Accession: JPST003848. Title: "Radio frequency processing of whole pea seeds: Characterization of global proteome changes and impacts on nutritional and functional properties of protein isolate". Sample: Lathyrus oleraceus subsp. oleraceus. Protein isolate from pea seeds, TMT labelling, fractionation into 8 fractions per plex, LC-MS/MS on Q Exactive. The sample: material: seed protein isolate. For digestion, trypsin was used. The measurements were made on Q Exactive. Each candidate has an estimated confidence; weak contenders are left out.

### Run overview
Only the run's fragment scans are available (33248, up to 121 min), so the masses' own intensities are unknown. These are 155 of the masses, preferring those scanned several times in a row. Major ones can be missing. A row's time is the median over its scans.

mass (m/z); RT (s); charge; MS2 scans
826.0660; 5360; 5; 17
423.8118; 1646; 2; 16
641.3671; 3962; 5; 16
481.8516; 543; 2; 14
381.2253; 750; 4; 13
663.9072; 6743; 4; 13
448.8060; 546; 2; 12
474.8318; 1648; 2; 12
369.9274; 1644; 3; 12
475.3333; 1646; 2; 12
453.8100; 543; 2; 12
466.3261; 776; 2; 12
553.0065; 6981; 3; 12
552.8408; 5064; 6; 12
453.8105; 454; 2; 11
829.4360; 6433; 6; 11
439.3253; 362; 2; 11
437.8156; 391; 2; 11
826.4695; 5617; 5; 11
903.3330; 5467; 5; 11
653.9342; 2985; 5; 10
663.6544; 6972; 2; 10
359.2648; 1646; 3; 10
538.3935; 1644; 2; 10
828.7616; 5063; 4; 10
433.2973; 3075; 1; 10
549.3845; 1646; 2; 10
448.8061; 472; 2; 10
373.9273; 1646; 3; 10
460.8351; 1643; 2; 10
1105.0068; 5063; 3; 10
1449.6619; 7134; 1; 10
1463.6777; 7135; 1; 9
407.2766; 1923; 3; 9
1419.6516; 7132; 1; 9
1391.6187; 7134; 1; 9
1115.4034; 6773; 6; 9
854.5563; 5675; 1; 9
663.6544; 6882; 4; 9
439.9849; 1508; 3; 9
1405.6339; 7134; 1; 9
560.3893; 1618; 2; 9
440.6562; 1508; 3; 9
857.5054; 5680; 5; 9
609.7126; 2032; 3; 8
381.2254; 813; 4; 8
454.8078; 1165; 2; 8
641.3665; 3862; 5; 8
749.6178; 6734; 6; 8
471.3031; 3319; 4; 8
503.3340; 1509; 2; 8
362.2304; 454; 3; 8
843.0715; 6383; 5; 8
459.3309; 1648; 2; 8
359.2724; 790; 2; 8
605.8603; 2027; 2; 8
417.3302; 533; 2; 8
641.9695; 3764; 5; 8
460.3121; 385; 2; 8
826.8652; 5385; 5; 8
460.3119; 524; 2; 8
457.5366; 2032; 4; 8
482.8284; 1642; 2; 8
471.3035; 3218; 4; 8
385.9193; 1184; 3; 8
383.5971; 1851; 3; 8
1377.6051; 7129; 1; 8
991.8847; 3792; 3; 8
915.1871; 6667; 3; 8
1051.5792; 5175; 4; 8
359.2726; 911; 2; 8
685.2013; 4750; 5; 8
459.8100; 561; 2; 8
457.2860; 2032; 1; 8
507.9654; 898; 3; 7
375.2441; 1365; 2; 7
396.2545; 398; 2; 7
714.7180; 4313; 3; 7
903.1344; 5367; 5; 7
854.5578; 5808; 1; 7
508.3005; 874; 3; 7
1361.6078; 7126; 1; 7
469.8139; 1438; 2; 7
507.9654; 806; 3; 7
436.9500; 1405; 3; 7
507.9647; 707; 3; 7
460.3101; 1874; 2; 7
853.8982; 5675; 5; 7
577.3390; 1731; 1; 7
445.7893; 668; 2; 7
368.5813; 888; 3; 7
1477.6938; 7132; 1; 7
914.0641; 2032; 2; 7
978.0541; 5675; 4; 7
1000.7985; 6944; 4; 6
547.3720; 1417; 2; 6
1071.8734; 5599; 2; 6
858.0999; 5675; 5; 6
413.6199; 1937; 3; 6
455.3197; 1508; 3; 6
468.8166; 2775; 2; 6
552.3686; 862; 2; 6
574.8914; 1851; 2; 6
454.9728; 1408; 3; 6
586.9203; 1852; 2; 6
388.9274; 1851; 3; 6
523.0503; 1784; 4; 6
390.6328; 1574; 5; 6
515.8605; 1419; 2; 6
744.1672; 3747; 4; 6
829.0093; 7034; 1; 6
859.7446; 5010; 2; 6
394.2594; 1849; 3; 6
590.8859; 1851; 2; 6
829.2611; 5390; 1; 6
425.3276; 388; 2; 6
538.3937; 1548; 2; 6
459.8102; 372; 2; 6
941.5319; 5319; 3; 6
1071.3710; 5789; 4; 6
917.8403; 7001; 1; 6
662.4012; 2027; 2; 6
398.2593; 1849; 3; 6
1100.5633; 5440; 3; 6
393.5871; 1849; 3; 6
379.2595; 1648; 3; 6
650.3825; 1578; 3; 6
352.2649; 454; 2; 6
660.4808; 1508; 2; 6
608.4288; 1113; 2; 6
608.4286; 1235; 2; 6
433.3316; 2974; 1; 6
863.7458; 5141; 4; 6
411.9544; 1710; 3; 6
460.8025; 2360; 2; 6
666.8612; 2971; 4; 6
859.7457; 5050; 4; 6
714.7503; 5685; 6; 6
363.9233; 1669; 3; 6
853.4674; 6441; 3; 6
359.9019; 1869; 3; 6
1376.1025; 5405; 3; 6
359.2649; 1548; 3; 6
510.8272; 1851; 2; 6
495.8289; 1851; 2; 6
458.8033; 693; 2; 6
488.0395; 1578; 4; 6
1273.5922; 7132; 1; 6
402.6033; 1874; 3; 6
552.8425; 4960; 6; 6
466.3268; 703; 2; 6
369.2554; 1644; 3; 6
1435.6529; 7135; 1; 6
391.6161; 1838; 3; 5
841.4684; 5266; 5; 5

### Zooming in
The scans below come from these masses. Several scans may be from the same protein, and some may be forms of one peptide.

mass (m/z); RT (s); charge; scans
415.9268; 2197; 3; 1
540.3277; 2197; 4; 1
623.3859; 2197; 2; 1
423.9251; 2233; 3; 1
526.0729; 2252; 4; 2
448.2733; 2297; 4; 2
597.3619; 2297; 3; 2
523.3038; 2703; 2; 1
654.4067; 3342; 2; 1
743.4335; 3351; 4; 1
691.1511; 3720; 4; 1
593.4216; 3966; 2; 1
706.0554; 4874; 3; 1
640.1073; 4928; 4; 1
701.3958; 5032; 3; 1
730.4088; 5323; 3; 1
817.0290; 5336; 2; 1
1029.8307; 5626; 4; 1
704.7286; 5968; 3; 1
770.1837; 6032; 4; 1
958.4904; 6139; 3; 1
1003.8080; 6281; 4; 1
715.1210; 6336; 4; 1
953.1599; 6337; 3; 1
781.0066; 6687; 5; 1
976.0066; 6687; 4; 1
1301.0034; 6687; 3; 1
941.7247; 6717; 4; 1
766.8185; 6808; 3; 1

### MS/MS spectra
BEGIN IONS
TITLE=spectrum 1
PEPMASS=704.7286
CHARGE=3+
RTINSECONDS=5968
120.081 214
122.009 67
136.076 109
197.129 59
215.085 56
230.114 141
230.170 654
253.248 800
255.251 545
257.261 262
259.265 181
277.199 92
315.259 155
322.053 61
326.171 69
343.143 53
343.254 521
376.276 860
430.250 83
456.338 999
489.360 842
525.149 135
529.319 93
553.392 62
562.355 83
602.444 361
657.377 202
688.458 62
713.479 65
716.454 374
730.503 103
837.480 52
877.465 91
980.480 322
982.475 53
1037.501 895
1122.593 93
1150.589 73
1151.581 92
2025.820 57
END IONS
Ranked matches:
1. [+229.1629]-ILPYC[+45.9877]DGIMTQLLK[+229.1629] - 0.90
Protein: Importin subunit beta-1 (KIW84_070679, A0A9D4ZUS0)
Ion assignments: 136.076: immonium Y, 230.114: int. TQ, 230.170: intact tag, 315.259: a1, 322.053: int. C[+45.9877]DG, 343.254: b1, 376.276: y1, 456.338: b2, 489.360: y2, 525.149: int. PYC[+45.9877]D, 553.392: b3, 602.444: y3, 688.458: a4, 713.479: y4-NH3, 716.454: b4, 730.503: y4, 980.480: b6, 1037.501: b7, 1122.593: a8, 1150.589: b8

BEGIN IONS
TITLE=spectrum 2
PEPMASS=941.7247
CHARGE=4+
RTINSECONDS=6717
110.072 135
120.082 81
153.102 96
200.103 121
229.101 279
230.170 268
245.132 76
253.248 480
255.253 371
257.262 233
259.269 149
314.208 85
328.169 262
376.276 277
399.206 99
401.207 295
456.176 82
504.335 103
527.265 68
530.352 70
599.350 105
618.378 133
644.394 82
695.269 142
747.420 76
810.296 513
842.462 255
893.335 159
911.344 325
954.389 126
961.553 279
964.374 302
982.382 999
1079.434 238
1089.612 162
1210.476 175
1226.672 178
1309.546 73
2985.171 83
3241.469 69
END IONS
Ranked matches:
1. [+229.1629]-C[+45.9877]SNDDTAPMVAQLVTVIMMELHQTLENQK[+229.1629] - 0.90
Protein: Importin subunit beta-1 (KIW84_070679, A0A9D4ZUS0)
Ion assignments: 110.072: immonium H, 200.103: int. AQ, 229.101: int. PM, 230.170: intact tag, 245.132: int. IM, 314.208: int. LVT, 328.169: int. PMV, 376.276: y1, 399.206: int. APMV, 504.335: y2, 527.265: int. PMVAQ, 618.378: y3, 695.269: b4, 747.420: y4, 810.296: b5, 893.335: b6-H2O, 911.344: b6, 954.389: a7, 961.553: y6, 964.374: b7-H2O, 982.382: b7, 1079.434: b8, 1089.612: y7, 1210.476: b9, 1226.672: y8, 1309.546: b10

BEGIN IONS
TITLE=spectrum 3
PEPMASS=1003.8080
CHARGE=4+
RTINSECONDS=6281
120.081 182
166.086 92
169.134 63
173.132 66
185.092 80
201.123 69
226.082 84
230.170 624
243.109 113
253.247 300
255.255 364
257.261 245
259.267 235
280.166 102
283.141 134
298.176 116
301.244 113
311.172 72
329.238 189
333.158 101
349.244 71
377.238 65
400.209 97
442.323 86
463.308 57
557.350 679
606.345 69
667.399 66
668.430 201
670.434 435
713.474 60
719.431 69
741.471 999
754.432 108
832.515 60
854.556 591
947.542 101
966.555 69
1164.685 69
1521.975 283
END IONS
Ranked matches: unassigned

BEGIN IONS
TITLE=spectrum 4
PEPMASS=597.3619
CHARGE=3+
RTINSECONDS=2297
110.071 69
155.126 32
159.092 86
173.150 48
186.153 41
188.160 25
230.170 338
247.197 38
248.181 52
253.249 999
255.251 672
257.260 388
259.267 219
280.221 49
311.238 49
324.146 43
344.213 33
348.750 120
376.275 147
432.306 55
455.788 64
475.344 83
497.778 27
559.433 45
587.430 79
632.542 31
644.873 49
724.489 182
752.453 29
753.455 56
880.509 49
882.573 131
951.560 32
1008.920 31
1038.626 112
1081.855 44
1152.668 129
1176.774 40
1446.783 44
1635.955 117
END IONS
Ranked matches:
1. (+229.16)-K(+229.16)HWQNYVK(+229.16) - 0.99
Protein: 60S ribosomal protein L13 (KIW84_060211, A0A9D4VZG3)
Ion assignments: 110.071: immonium H, 159.092: immonium W, 230.170: intact tag, 376.275: y1, 455.788: b3^2, 475.344: y2, 559.433: a1, 587.430: b1, 724.489: b2, 752.453: y4, 880.509: y5, 882.573: a3, 1038.626: b4, 1152.668: b5

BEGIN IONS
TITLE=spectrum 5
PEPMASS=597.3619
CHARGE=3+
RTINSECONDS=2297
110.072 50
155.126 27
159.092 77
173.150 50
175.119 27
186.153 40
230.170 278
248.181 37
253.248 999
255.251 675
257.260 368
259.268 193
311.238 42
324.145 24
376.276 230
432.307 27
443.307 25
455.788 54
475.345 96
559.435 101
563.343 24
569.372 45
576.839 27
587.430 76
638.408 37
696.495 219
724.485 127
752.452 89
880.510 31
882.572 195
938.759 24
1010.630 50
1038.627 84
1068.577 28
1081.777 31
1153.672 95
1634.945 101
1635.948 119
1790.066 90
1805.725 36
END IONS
The same precursor as scan 4 and at about the same time. The peaks in common include scan 4's b1, b2, b3^2, b4, y1, y2, y4 and y5.
Ranked matches:
1. (+229.16)-K(+229.16)HWQNYVK(+229.16) - 0.99
Protein: 60S ribosomal protein L13 (KIW84_060211, A0A9D4VZG3)
Ion assignments: 110.072: immonium H, 159.092: immonium W, 230.170: intact tag, 376.276: y1, 455.788: b3^2, 475.345: y2, 559.435: a1, 576.839: b5^2, 587.430: b1, 638.408: y3, 696.495: a2, 724.485: b2, 752.452: y4, 880.510: y5, 882.572: a3, 1010.630: a4, 1038.627: b4, 1790.066: parent

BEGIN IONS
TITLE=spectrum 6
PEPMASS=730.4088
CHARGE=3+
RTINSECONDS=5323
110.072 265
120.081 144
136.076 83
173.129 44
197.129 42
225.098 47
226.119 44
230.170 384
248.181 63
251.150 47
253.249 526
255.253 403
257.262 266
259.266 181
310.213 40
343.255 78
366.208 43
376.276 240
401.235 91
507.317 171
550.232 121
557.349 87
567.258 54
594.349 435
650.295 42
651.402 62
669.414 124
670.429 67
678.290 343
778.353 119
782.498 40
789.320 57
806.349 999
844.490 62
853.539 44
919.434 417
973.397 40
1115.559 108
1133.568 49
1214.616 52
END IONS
Ranked matches:
1. [+229.1629]-GNC[+45.9877]QQIITVLLHSMK[+229.1629] - 0.90
Protein: Importin subunit beta-1 (KIW84_070679, A0A9D4ZUS0)
Ion assignments: 110.072: immonium H, 225.098: int. HS, 230.170: intact tag, 251.150: int. LH, 366.208: y4^2, 376.276: y1, 401.235: b2, 507.317: y2, 550.232: b3, 594.349: y3, 650.295: a4, 678.290: b4, 778.353: a5, 789.320: b5-NH3, 806.349: b5, 844.490: y5, 919.434: b6, 1115.559: b8-H2O, 1133.568: b8, 1214.616: b9-H2O

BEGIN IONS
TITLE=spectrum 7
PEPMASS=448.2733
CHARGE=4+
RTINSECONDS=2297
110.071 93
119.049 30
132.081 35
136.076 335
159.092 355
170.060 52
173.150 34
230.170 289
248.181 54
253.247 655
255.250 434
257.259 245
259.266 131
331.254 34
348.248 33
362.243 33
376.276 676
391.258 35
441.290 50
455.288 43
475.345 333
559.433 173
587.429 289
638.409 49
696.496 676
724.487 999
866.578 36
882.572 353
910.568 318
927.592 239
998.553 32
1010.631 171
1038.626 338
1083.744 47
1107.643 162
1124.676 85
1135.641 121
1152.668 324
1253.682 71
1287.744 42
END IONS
The same neutral mass as scan 4, at another charge and at about the same time. The peaks in common include scan 4's b1, b2, b4, b5, y1 and y2.
Ranked matches:
1. (+229.16)-K(+229.16)HWQNYVK(+229.16) - 0.99
Protein: 60S ribosomal protein L13 (KIW84_060211, A0A9D4VZG3)
Ion assignments: 110.071: immonium H, 136.076: immonium Y, 159.092: immonium W, 230.170: intact tag, 376.276: y1, 475.345: y2, 559.433: a1, 587.429: b1, 638.409: y3, 696.496: a2, 724.487: b2, 882.572: a3, 910.568: b3, 1010.631: a4, 1038.626: b4, 1124.676: a5, 1135.641: b5-NH3, 1152.668: b5

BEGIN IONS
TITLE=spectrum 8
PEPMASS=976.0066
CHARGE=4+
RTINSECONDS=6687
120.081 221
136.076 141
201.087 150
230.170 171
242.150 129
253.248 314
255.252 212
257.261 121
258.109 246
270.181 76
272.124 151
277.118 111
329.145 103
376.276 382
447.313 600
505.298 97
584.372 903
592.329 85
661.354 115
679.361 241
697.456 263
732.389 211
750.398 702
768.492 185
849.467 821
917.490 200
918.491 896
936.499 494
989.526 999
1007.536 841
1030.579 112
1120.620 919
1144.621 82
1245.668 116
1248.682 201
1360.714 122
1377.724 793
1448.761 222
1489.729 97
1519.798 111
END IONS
Ranked matches:
1. [+229.1629]-FQSSAVSALQEAAEAYLVGLFEDTNLC[+45.9877]AIHAK[+229.1629] - 0.90
Protein: Histone H3.2 (P68427)
Ion assignments: 120.081: immonium F, 136.076: immonium Y, 201.087: int. EA, 230.170: intact tag, 242.150: int. LQ, 258.109: int. QE, 270.181: int. LVG, 272.124: int. EAA, 277.118: int. FE, 329.145: int. QEA, 376.276: y1, 447.313: y2, 505.298: b2, 584.372: y3, 592.329: b3, 661.354: b4-H2O, 679.361: b4, 697.456: y4, 732.389: b5-H2O, 750.398: b5, 768.492: y5, 849.467: b6, 917.490: y6, 918.491: b7-H2O, 936.499: b7, 989.526: b8-H2O, 1007.536: b8, 1030.579: y7, 1120.620: b9, 1144.621: y8, 1245.668: y9, 1248.682: b10, 1377.724: b11, 1448.761: b12, 1489.729: y11, 1519.798: b13

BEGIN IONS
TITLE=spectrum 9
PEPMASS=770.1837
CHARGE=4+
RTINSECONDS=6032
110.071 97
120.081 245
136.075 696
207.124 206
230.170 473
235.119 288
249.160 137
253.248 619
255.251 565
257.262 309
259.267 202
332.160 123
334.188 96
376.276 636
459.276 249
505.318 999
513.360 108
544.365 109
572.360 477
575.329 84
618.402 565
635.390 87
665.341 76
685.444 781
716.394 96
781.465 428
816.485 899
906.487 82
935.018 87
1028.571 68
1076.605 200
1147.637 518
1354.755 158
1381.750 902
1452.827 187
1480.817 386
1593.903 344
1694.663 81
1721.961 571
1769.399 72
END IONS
Ranked matches:
1. (+229.16)-TQLLMPYAPHVLQFLDSLYLEK(+229.16) - 0.99
Protein: Importin subunit beta-1 (KIW84_070679, A0A9D4ZUS0)
Ion assignments: 110.071: immonium H, 120.081: immonium F, 136.075: immonium Y, 207.124: int. PH-CO, 230.170: intact tag, 235.119: int. PH, 332.160: int. PYA, 334.188: int. PHV, 376.276: y1, 459.276: b2, 505.318: y2, 544.365: a3, 572.360: b3, 575.329: int. PHVLQ, 618.402: y3, 665.341: int. PYAPHV, 685.444: b4, 781.465: y4, 816.485: b5, 935.018: b14^2, 1076.605: b7, 1147.637: b8, 1381.750: b10, 1452.827: a11, 1480.817: b11, 1593.903: b12, 1721.961: b13

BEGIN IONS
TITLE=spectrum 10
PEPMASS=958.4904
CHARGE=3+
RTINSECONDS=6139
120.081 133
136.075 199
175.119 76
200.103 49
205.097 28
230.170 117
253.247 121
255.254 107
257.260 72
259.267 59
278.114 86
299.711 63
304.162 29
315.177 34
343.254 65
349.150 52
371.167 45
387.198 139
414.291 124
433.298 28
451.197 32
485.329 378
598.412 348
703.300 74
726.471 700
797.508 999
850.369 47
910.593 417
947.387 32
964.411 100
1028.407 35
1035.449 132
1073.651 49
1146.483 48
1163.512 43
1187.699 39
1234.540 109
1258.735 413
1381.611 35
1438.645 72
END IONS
Ranked matches:
1. (+229.16)-LAAIQALYNALGFAQANFSNDM(+15.99)ER - 0.99
Protein: Importin subunit beta-1 (KIW84_070679, A0A9D4ZUS0)
Ion assignments: 120.081: immonium F, 136.075: immonium Y, 175.119: y1, 200.103: int. QA, 205.097: int. GF, 230.170: intact tag, 278.114: int. YN, 304.162: y2, 343.254: b1, 349.150: int. YNA, 387.198: y3-CH4SO, 414.291: b2, 451.197: y3, 485.329: b3, 598.412: b4, 703.300: y6-CH4SO, 726.471: b5, 797.508: b6, 850.369: y7-CH4SO, 910.593: b7, 964.411: y8-CH4SO, 1028.407: y8, 1035.449: y9-CH4SO, 1073.651: b8, 1163.512: y10-CH4SO, 1187.699: b9, 1234.540: y11-CH4SO, 1258.735: b10, 1381.611: y12-CH4SO

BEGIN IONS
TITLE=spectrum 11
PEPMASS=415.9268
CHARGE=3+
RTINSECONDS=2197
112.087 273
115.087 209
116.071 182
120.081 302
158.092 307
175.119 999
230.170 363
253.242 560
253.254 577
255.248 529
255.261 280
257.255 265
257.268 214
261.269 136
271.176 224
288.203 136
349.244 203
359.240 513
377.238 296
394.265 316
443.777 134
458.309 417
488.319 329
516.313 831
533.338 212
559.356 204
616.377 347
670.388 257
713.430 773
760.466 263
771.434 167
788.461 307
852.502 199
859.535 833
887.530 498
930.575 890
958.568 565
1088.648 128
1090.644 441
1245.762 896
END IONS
Ranked matches:
1. (+229.16)-FRPGTVALR - 0.99
Protein: Histone H3.2 (P68427)
Ion assignments: 112.087: immonium R-NH3, 120.081: immonium F, 158.092: y1-NH3, 175.119: y1, 230.170: intact tag, 271.176: y2-NH3, 288.203: y2, 349.244: a1, 359.240: y3, 377.238: b1, 458.309: y4, 516.313: b2-NH3, 533.338: b2, 559.356: y5, 616.377: y6, 670.388: b4-NH3, 713.430: y7, 760.466: a5, 771.434: b5-NH3, 788.461: b5, 852.502: y8-NH3, 859.535: a6, 887.530: b6, 930.575: a7, 958.568: b7, 1245.762: parent

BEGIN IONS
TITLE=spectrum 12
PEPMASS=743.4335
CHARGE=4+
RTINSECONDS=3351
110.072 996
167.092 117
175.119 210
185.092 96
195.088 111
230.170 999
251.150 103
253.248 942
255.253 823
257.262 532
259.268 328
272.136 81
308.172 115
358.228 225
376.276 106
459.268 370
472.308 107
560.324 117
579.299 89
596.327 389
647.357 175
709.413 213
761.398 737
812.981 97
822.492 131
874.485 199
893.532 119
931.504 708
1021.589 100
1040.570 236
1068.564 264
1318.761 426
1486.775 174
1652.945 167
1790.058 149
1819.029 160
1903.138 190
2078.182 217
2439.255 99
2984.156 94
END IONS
Ranked matches:
1. (+229.16)-QTTSNLGHLNK(+229.16)PSIQALIHGLNR - 0.99
Protein: Variant 2, multicatalytic endopeptidase (KIW84_060305, A0A9D4W281)
Ion assignments: 110.072: immonium H, 167.092: int. GH-CO, 175.119: y1, 185.092: int. PS, 195.088: int. GH, 230.170: intact tag, 251.150: int. HL, 272.136: y2-NH3, 308.172: int. LGH, 358.228: b1, 472.308: int. NK(+229.16), 560.324: b3, 579.299: y5-NH3, 596.327: y5, 647.357: b4, 709.413: y6, 761.398: b5, 822.492: y7, 874.485: b6, 893.532: y8, 931.504: b7, 1021.589: y9, 1040.570: a8, 1068.564: b8, 1318.761: y12, 1652.945: b11, 1790.058: y14, 1819.029: b13-H2O, 1903.138: y15, 2078.182: b15

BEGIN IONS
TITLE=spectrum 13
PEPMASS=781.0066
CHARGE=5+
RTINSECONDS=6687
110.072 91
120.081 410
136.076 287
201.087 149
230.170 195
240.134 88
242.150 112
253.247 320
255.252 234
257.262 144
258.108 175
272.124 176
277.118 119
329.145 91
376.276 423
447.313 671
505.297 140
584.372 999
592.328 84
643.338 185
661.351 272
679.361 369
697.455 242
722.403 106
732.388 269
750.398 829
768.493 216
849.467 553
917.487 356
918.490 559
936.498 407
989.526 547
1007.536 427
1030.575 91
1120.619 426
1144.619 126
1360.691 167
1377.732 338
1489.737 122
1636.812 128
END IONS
The same neutral mass as scan 8, at another charge and at about the same time. The peaks in common include that scan's y2, y3, y4, y5, y6, y7, y8 and y11.
Ranked matches:
1. [+229.1629]-FQSSAVSALQEAAEAYLVGLFEDTNLC[+45.9877]AIHAK[+229.1629] - 0.90
Protein: Histone H3.2 (P68427)
Ion assignments: 110.072: immonium H, 120.081: immonium F, 136.076: immonium Y, 201.087: int. EA, 230.170: intact tag, 242.150: int. LQ, 258.108: int. QE, 272.124: int. EAA, 277.118: int. FE, 329.145: int. QEA, 376.276: y1, 447.313: y2, 505.297: b2, 584.372: y3, 592.328: b3, 661.351: b4-H2O, 679.361: b4, 697.455: y4, 722.403: a5, 732.388: b5-H2O, 750.398: b5, 768.493: y5, 849.467: b6, 917.487: y6, 918.490: b7-H2O, 936.498: b7, 989.526: b8-H2O, 1007.536: b8, 1030.575: y7, 1120.619: b9, 1144.619: y8, 1360.691: y10, 1377.732: b11, 1489.737: y11, 1636.812: y12

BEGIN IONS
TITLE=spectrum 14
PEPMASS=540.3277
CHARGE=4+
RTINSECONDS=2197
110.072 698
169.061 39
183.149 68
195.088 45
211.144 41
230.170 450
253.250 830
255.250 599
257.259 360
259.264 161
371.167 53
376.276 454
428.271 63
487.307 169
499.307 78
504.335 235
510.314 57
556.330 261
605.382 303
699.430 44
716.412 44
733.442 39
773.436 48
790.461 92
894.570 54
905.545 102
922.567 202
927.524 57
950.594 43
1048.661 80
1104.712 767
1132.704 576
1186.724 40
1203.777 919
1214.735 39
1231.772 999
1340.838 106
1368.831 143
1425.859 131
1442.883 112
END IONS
Ranked matches:
1. (+229.16)-PTAGPLRPIVHGQTQK(+229.16) - 0.99
Protein: a variant or close relative of 60S ribosomal protein L13 (KIW84_060211, A0A9D4VZG3)
Ion assignments: 110.072: immonium H, 183.149: int. PL-CO, 195.088: int. HG, 211.144: int. PL, 230.170: intact tag, 376.276: y1, 428.271: b2, 487.307: y2-NH3, 499.307: b3, 504.335: y2, 510.314: b8^2, 556.330: b4, 605.382: y3, 716.412: y4-NH3, 733.442: y4, 773.436: y5-NH3, 790.461: y5, 894.570: a7, 905.545: b7-NH3, 922.567: b7, 927.524: y6, 1104.712: a9, 1132.704: b9, 1203.777: a10, 1214.735: b10-NH3, 1231.772: b10, 1340.838: a11, 1368.831: b11, 1425.859: b12

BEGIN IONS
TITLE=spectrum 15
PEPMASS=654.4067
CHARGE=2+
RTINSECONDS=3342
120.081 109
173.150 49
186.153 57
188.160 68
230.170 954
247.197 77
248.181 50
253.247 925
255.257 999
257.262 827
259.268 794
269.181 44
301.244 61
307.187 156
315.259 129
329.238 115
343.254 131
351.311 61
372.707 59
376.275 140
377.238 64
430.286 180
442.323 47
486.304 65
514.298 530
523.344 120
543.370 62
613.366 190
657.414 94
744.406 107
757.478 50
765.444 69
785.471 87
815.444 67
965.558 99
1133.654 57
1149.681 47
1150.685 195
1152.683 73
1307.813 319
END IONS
Ranked matches:
1. (+229.16)-LSLNQFK(+229.16) - 0.90
Protein: Uncharacterized protein (KIW84_071865, A0A9D4VK59)
Ion assignments: 120.081: immonium F, 230.170: intact tag, 315.259: a1, 343.254: b1, 376.275: y1, 430.286: b2, 523.344: y2, 543.370: b3, 657.414: b4, 757.478: a5, 765.444: y4, 785.471: b5, 965.558: y6, 1307.813: parent

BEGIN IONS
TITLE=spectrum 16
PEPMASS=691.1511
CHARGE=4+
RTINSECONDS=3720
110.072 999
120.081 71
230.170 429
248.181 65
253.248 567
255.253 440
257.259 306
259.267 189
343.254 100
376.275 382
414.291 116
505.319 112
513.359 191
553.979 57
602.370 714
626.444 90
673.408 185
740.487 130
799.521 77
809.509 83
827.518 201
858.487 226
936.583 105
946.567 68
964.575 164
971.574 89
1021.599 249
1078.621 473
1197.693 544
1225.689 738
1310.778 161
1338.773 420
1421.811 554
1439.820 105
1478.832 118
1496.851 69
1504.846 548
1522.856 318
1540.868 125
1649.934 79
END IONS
Ranked matches:
1. (+229.16)-IAVLGGSHGGFLTTHLIGQAPEK(+229.16) - 0.99
Protein: acylaminoacyl-peptidase (KIW84_063256, A0A9D5A9E3)
Ion assignments: 110.072: immonium H, 120.081: immonium F, 230.170: intact tag, 343.254: b1, 376.275: y1, 414.291: b2, 505.319: y2, 513.359: b3, 602.370: y3, 626.444: b4, 673.408: y4, 740.487: b6, 799.521: a7, 809.509: b7-H2O, 827.518: b7, 858.487: y6, 936.583: a8, 946.567: b8-H2O, 964.575: b8, 971.574: y7, 1021.599: b9, 1078.621: b10, 1197.693: a11, 1225.689: b11, 1310.778: a12, 1338.773: b12, 1421.811: b13-H2O, 1439.820: b13, 1522.856: b14-H2O, 1540.868: b14

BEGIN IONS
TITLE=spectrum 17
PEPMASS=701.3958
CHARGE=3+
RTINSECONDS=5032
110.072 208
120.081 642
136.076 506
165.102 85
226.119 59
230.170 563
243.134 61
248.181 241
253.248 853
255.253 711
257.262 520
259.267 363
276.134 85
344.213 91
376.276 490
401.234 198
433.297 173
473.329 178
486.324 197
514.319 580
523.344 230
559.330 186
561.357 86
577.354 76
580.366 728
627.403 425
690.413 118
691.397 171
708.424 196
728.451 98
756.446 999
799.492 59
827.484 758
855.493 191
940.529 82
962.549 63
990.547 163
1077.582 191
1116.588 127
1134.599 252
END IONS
Ranked matches:
1. (+229.16)-NGILEAYSGIFQGFK(+229.16) - 0.99
Protein: Importin subunit beta-1 (KIW84_070679, A0A9D4ZUS0)
Ion assignments: 120.081: immonium F, 136.076: immonium Y, 230.170: intact tag, 243.134: int. LE, 276.134: int. FQ, 344.213: b1, 376.276: y1, 401.234: b2, 486.324: a3, 514.319: b3, 523.344: y2, 580.366: y3, 627.403: b4, 690.413: y4-H2O, 691.397: y4-NH3, 708.424: y4, 728.451: a5, 756.446: b5, 799.492: a6, 827.484: b6, 855.493: y5, 962.549: a7, 990.547: b7, 1077.582: b8, 1116.588: b9-H2O, 1134.599: b9

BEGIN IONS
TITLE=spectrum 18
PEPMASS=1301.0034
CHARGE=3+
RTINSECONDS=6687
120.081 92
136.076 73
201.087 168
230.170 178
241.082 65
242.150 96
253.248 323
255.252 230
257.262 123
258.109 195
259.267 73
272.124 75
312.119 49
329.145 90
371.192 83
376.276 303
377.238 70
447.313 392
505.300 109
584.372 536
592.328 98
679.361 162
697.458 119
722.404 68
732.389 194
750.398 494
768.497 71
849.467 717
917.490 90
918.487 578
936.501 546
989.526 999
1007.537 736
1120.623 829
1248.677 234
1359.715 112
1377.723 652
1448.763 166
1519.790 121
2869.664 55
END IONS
Same neutral mass as scan 13, at another charge and at about the same time. Shared peaks include scan 13's b9, b11, y1, y2, y3, y4, y5 and y6.
Ranked matches:
1. [+229.1629]-FQSSAVSALQEAAEAYLVGLFEDTNLC[+45.9877]AIHAK[+229.1629] - 0.90
Protein: Histone H3.2 (P68427)
Ion assignments: 120.081: immonium F, 136.076: immonium Y, 201.087: int. EA, 230.170: intact tag, 242.150: int. LQ, 258.109: int. QE, 272.124: int. EAA, 329.145: int. QEA, 371.192: int. LQE, 376.276: y1, 377.238: b1, 447.313: y2, 505.300: b2, 584.372: y3, 592.328: b3, 679.361: b4, 697.458: y4, 722.404: a5, 732.389: b5-H2O, 750.398: b5, 768.497: y5, 849.467: b6, 917.490: y6, 918.487: b7-H2O, 936.501: b7, 989.526: b8-H2O, 1007.537: b8, 1120.623: b9, 1248.677: b10, 1359.715: b11-H2O, 1377.723: b11, 1448.763: b12, 1519.790: b13

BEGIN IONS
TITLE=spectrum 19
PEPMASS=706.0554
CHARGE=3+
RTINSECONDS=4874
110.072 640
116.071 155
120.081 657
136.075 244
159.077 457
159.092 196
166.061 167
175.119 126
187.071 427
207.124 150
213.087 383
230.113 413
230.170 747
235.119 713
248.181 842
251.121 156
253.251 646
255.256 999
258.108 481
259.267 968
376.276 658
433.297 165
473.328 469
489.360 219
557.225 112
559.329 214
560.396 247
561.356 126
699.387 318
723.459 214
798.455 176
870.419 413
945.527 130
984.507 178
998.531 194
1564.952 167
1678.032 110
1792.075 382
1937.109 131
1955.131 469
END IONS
Ranked matches:
1. (+229.16)-SDFSFGLFTGGLANPK(+229.16) - 0.60
Protein: Purple acid phosphatase (KIW84_043786, A0A9D5AS75), if the peptide is right
Ion assignments: 120.081: immonium F, 230.170: intact tag, 376.276: y1, 473.328: y2, 870.419: b6

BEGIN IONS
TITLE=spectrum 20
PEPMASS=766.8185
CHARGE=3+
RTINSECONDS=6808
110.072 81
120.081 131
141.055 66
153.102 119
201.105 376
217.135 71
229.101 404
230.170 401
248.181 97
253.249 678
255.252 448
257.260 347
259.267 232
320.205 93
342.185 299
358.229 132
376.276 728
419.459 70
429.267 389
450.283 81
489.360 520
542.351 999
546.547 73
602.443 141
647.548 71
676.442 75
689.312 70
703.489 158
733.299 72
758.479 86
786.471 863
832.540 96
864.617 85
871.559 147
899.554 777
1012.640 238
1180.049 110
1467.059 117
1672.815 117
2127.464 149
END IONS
Ranked matches:
1. (+229.16)-QALPFLIPMLLETLLK(+229.16) - 0.99
Protein: Importin subunit beta-1 (KIW84_070679, A0A9D4ZUS0)
Ion assignments: 120.081: immonium F, 201.105: int. PM-CO, 229.101: int. PM, 230.170: intact tag, 342.185: int. IPM, 358.229: b1, 376.276: y1, 429.267: b2, 489.360: y2, 542.351: b3, 602.443: y3, 703.489: y4, 758.479: a5, 786.471: b5, 832.540: y5, 871.559: a6, 899.554: b6, 1012.640: b7

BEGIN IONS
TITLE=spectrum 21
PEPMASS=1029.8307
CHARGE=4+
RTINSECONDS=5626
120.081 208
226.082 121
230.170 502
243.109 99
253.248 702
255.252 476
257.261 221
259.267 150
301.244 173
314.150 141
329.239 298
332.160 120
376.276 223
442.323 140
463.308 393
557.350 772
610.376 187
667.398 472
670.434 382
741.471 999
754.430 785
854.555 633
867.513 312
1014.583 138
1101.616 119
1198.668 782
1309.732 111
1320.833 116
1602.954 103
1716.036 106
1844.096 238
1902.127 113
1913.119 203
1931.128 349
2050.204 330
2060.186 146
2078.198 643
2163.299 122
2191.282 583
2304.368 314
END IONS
Ranked matches: not identified

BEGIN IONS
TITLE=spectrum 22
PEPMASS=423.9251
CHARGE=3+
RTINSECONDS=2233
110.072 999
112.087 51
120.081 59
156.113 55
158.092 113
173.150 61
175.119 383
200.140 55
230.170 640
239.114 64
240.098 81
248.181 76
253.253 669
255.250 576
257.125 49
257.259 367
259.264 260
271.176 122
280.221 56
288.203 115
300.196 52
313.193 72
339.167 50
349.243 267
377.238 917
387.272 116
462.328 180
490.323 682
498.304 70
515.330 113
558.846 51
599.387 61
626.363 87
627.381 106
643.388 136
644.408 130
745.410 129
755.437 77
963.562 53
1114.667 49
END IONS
Ranked matches:
1. (+229.16)-FLHQQVLR - 0.99
Protein: protein-serine/threonine phosphatase (KIW84_076927, A0A9D4VXT6)
Ion assignments: 110.072: immonium H, 112.087: immonium R-NH3, 120.081: immonium F, 158.092: y1-NH3, 175.119: y1, 230.170: intact tag, 257.125: int. QQ, 271.176: y2-NH3, 288.203: y2, 349.243: a1, 377.238: b1, 387.272: y3, 462.328: a2, 490.323: b2, 498.304: y4-NH3, 515.330: y4, 599.387: a3, 626.363: y5-NH3, 627.381: b3, 643.388: y5, 755.437: b4

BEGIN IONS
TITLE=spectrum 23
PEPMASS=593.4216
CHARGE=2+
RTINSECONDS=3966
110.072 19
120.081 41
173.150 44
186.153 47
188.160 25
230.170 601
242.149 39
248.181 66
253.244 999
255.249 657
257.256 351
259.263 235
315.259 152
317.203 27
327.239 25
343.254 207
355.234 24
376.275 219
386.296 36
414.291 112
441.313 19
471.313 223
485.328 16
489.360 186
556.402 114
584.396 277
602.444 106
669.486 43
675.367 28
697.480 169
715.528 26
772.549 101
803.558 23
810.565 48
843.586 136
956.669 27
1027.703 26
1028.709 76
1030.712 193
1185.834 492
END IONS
Ranked matches:
1. (+229.16)-LAGLILK(+229.16) - 0.99
Protein: Importin subunit beta-1 (KIW84_070679, A0A9D4ZUS0)
Ion assignments: 230.170: intact tag, 242.149: int. AGL, 315.259: a1, 343.254: b1, 355.234: int. AGLI, 376.275: y1, 386.296: a2, 414.291: b2, 471.313: b3, 489.360: y2, 556.402: a4, 584.396: b4, 602.444: y3, 669.486: a5, 697.480: b5, 715.528: y4, 772.549: y5, 810.565: b6, 843.586: y6, 1185.834: parent

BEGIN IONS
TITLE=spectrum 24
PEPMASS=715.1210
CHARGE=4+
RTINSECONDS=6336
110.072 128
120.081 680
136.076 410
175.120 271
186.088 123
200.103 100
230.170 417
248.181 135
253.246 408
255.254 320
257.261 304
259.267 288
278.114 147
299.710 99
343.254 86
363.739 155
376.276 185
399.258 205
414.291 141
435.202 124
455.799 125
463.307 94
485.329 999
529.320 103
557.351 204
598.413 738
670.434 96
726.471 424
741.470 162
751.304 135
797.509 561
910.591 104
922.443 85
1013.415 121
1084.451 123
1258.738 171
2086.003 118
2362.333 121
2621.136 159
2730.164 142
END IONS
Against scan 10, this peptide measures about 15.99 Da lighter. Shared peaks include scan 10's b2, b3, b4, b5, b6, b7, b10 and y1. Shifted by that mass: scan 10's y3 to 435.202.
Ranked matches:
1. (+229.16)-LAAIQALYNALGFAQANFSNDMER - 0.90
Protein: Importin subunit beta-1 (KIW84_070679, A0A9D4ZUS0)
Ion assignments: 120.081: immonium F, 136.076: immonium Y, 175.120: y1, 186.088: int. NA, 200.103: int. QA, 230.170: intact tag, 278.114: int. YN, 343.254: b1, 414.291: b2, 435.202: y3, 485.329: b3, 598.413: b4, 726.471: b5, 751.304: y6, 797.509: b6, 910.591: b7, 1258.738: b10

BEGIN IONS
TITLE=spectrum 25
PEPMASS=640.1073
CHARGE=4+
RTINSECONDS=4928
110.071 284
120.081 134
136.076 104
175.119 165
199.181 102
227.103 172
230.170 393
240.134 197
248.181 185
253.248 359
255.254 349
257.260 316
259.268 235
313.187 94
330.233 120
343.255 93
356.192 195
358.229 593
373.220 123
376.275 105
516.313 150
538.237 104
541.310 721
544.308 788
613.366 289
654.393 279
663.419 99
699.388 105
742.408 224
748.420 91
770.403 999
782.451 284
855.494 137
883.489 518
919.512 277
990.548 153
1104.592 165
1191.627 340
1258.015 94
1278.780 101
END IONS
Ranked matches:
1. (+229.16)-QWPELIGSLLSNAHQLPAPTR - 0.99
Protein: Importin subunit beta-1 (KIW84_070679, A0A9D4ZUS0)
Ion assignments: 110.071: immonium H, 175.119: y1, 227.103: int. PE, 230.170: intact tag, 330.233: a1, 356.192: y3-NH3, 358.229: b1, 373.220: y3, 516.313: a2, 541.310: y5, 544.308: b2, 613.366: a3, 654.393: y6, 742.408: a4, 770.403: b4, 782.451: y7, 855.494: a5, 883.489: b5, 919.512: y8, 990.548: y9, 1104.592: y10, 1191.627: y11

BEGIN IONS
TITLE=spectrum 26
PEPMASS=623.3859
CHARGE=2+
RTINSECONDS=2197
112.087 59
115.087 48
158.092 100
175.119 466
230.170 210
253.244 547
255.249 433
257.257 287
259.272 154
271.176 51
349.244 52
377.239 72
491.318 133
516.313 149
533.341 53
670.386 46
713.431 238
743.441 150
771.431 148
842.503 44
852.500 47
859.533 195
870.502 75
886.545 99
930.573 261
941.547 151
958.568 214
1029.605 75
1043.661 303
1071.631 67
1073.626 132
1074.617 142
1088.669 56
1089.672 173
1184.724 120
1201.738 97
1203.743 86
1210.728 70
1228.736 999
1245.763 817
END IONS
Same neutral mass as scan 11, at another charge and at about the same time. The peaks in common include scan 11's b1, b2, b7, y1 and y7.
Ranked matches:
1. (+229.16)-FRPGTVALR - 0.98
Protein: Histone H3.2 (P68427)
Ion assignments: 112.087: immonium R-NH3, 158.092: y1-NH3, 175.119: y1, 230.170: intact tag, 271.176: y2-NH3, 349.244: a1, 377.239: b1, 516.313: b2-NH3, 533.341: b2, 670.386: b4-NH3, 713.431: y7, 771.431: b5-NH3, 852.500: y8-NH3, 870.502: b6-NH3, 930.573: a7, 941.547: b7-NH3, 958.568: b7, 1245.763: parent

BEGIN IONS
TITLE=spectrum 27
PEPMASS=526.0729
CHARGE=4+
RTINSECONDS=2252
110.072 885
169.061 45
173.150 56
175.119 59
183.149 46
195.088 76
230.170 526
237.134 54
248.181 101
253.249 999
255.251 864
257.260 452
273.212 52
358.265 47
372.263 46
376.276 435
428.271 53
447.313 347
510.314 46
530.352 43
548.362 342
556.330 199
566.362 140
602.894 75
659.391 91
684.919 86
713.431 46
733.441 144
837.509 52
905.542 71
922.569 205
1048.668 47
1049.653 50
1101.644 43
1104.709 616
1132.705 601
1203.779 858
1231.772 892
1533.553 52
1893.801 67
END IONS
Ranked matches:
1. (+229.16)-PTAGPLRPIVHGQTAK(+229.16) - 0.99
Protein: 60S ribosomal protein L13 (KIW84_060211, A0A9D4VZG3)
Ion assignments: 110.072: immonium H, 195.088: int. HG, 230.170: intact tag, 237.134: int. VH, 358.265: y1-H2O, 376.276: y1, 428.271: b2, 447.313: y2, 510.314: b8^2, 530.352: y3-H2O, 548.362: y3, 556.330: b4, 659.391: y4-NH3, 684.919: b11^2, 713.431: b12^2, 733.441: y5, 837.509: y14^2, 905.542: b7-NH3, 922.569: b7, 1104.709: a9, 1132.705: b9, 1203.779: a10, 1231.772: b10

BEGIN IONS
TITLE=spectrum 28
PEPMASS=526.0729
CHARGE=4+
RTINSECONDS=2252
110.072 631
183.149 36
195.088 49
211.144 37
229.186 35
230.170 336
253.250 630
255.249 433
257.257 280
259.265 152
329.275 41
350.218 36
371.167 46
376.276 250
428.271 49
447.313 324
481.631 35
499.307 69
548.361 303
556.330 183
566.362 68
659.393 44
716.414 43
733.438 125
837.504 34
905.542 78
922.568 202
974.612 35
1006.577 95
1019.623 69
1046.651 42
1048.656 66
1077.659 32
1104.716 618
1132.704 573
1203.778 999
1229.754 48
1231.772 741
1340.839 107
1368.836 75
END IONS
The same precursor as scan 27 and at about the same time. Recurring here: scan 27's b7, b9, b10, y1, y2, y3, y5 and y14^2.
Ranked matches:
1. (+229.16)-PTAGPLRPIVHGQTAK(+229.16) - 0.99
Protein: 60S ribosomal protein L13 (KIW84_060211, A0A9D4VZG3)
Ion assignments: 110.072: immonium H, 183.149: int. PL-CO, 195.088: int. HG, 211.144: int. PL, 230.170: intact tag, 350.218: int. IVH, 376.276: y1, 428.271: b2, 447.313: y2, 499.307: b3, 548.361: y3, 556.330: b4, 659.393: y4-NH3, 716.414: y5-NH3, 733.438: y5, 837.504: y14^2, 905.542: b7-NH3, 922.568: b7, 1019.623: b8, 1104.716: a9, 1132.704: b9, 1203.778: a10, 1231.772: b10, 1340.839: a11, 1368.836: b11

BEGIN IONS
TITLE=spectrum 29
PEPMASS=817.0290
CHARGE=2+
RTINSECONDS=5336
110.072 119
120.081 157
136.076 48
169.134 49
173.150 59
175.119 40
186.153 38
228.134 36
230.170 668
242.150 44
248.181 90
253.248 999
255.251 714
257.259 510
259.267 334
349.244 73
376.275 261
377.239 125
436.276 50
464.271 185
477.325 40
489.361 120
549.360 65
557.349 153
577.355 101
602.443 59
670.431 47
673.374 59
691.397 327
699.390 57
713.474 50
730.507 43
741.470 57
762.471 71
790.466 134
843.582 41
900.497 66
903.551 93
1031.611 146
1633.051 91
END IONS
Ranked matches:
1. (+229.16)-FSINVLQLLK(+229.16) - 0.99
Protein: Signal recognition particle subunit SRP68 (KIW84_071030, A0A9D4VHR4)
Ion assignments: 120.081: immonium F, 230.170: intact tag, 349.244: a1, 376.275: y1, 377.239: b1, 436.276: a2, 464.271: b2, 489.361: y2, 549.360: a3, 577.355: b3, 602.443: y3, 691.397: b4, 713.474: y4-NH3, 730.507: y4, 762.471: a5, 790.466: b5, 843.582: y5, 903.551: b6, 1031.611: b7, 1633.051: parent

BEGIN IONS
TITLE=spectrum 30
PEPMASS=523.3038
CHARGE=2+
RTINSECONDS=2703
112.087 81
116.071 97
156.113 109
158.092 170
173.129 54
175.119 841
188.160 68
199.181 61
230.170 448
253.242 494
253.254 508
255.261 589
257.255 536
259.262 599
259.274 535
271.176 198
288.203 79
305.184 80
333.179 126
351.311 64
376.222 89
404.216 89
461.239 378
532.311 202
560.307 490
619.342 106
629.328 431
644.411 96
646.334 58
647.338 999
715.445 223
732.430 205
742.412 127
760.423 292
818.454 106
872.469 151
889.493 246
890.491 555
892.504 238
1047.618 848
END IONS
Ranked matches: no peptide assigned

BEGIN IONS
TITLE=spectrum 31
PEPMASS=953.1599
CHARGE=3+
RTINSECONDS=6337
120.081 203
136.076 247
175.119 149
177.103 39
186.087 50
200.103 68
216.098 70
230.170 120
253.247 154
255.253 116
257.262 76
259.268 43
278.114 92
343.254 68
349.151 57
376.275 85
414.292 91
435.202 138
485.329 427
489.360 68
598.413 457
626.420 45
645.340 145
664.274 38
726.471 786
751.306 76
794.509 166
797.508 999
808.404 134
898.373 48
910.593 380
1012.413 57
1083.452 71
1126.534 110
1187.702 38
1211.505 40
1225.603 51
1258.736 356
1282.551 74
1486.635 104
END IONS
The same neutral mass as scan 24, at another charge and at about the same time. The peaks in common include that scan's b4, b5, b6, b7, b10, y1, y3 and y6.
Ranked matches:
1. (+229.16)-LAAIQALYNALGFAQANFSNDMER - 0.99
Protein: Importin subunit beta-1 (KIW84_070679, A0A9D4ZUS0)
Ion assignments: 120.081: immonium F, 136.076: immonium Y, 175.119: y1, 186.087: int. NA, 200.103: int. QA, 230.170: intact tag, 278.114: int. YN, 343.254: b1, 349.151: int. YNA, 414.292: b2, 435.202: y3, 485.329: b3, 598.413: b4, 664.274: y5, 726.471: b5, 751.306: y6, 797.508: b6, 898.373: y7, 910.593: b7, 1012.413: y8, 1083.452: y9, 1187.702: b9, 1211.505: y10, 1258.736: b10, 1282.551: y11, 1486.635: y13
Another precursor seems to contribute: (+229.16)-EASQYFGNVLSQFVTNLASATDITNLPAHLK(+229.16), charge 4, m/z 952.77; its peaks: 376.275: y1, 489.360: y2, 626.420: y3, 645.340: b4, 794.509: y5, 808.404: b5, 1126.534: b8, 1225.603: b9

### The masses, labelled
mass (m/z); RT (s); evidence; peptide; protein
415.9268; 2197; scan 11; (+229.16)-FRPGTVALR; Histone H3.2 (P68427)
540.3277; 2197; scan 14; (+229.16)-PTAGPLRPIVHGQTQK(+229.16); a variant or close relative of 60S ribosomal protein L13 (A0A9D4VZG3)
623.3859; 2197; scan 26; (+229.16)-FRPGTVALR; Histone H3.2 (P68427)
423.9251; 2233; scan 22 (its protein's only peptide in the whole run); (+229.16)-FLHQQVLR; protein-serine/threonine phosphatase (A0A9D4VXT6) (rests on one peptide)
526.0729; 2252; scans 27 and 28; (+229.16)-PTAGPLRPIVHGQTAK(+229.16); 60S ribosomal protein L13 (A0A9D4VZG3)
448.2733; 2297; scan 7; (+229.16)-K(+229.16)HWQNYVK(+229.16); 60S ribosomal protein L13 (A0A9D4VZG3)
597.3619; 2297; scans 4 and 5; (+229.16)-K(+229.16)HWQNYVK(+229.16); 60S ribosomal protein L13 (A0A9D4VZG3)
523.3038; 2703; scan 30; no label; -
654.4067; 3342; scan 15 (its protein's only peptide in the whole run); (+229.16)-LSLNQFK(+229.16); Uncharacterized protein (A0A9D4VK59) (rests on one peptide)
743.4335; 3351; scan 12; (+229.16)-QTTSNLGHLNK(+229.16)PSIQALIHGLNR; Variant 2, multicatalytic endopeptidase (A0A9D4W281)
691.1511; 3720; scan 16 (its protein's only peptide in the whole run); (+229.16)-IAVLGGSHGGFLTTHLIGQAPEK(+229.16); acylaminoacyl-peptidase (A0A9D5A9E3) (rests on one peptide)
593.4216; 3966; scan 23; (+229.16)-LAGLILK(+229.16); Importin subunit beta-1 (A0A9D4ZUS0)
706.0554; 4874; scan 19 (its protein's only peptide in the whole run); (+229.16)-SDFSFGLFTGGLANPK(+229.16) (uncertain); Purple acid phosphatase (A0A9D5AS75), if the peptide is right (rests on one peptide)
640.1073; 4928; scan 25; (+229.16)-QWPELIGSLLSNAHQLPAPTR; Importin subunit beta-1 (A0A9D4ZUS0)
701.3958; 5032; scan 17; (+229.16)-NGILEAYSGIFQGFK(+229.16); Importin subunit beta-1 (A0A9D4ZUS0)
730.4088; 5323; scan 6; [+229.1629]-GNC[+45.9877]QQIITVLLHSMK[+229.1629]; Importin subunit beta-1 (A0A9D4ZUS0)
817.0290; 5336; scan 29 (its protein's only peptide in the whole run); (+229.16)-FSINVLQLLK(+229.16); Signal recognition particle subunit SRP68 (A0A9D4VHR4) (rests on one peptide)
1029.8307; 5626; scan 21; no label; -
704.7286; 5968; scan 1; [+229.1629]-ILPYC[+45.9877]DGIMTQLLK[+229.1629]; Importin subunit beta-1 (A0A9D4ZUS0)
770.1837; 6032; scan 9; (+229.16)-TQLLMPYAPHVLQFLDSLYLEK(+229.16); Importin subunit beta-1 (A0A9D4ZUS0)
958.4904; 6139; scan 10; (+229.16)-LAAIQALYNALGFAQANFSNDM(+15.99)ER; Importin subunit beta-1 (A0A9D4ZUS0)
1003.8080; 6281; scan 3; no label; -
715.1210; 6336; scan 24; (+229.16)-LAAIQALYNALGFAQANFSNDMER; Importin subunit beta-1 (A0A9D4ZUS0)
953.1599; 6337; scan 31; (+229.16)-LAAIQALYNALGFAQANFSNDMER; Importin subunit beta-1 (A0A9D4ZUS0)
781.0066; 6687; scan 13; [+229.1629]-FQSSAVSALQEAAEAYLVGLFEDTNLC[+45.9877]AIHAK[+229.1629]; Histone H3.2 (P68427)
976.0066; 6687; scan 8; [+229.1629]-FQSSAVSALQEAAEAYLVGLFEDTNLC[+45.9877]AIHAK[+229.1629]; Histone H3.2 (P68427)
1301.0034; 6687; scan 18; [+229.1629]-FQSSAVSALQEAAEAYLVGLFEDTNLC[+45.9877]AIHAK[+229.1629]; Histone H3.2 (P68427)
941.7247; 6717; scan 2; [+229.1629]-C[+45.9877]SNDDTAPMVAQLVTVIMMELHQTLENQK[+229.1629]; Importin subunit beta-1 (A0A9D4ZUS0)
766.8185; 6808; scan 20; (+229.16)-QALPFLIPMLLETLLK(+229.16); Importin subunit beta-1 (A0A9D4ZUS0)

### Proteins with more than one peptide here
- Scans 1, 2, 6, 9, 10, 17, 20, 23, 24, 25 and 31: 9 peptides of Importin subunit beta-1 (KIW84_070679, A0A9D4ZUS0). These scans cover residues 58-64, 128-148, 194-217, 316-331, 454-468, 537-565, 683-696, 763-777 and 782-803 of its 873 residues.
- Scans 4, 5, 7, 14, 27 and 28: 3 peptides of 60S ribosomal protein L13 (KIW84_060211, A0A9D4VZG3) or of its close relatives.
- Scans 8, 11, 13, 18 and 26: 2 peptides of Histone H3.2 (P68427). These scans cover residues 42-50 and 85-116 of its 136 residues.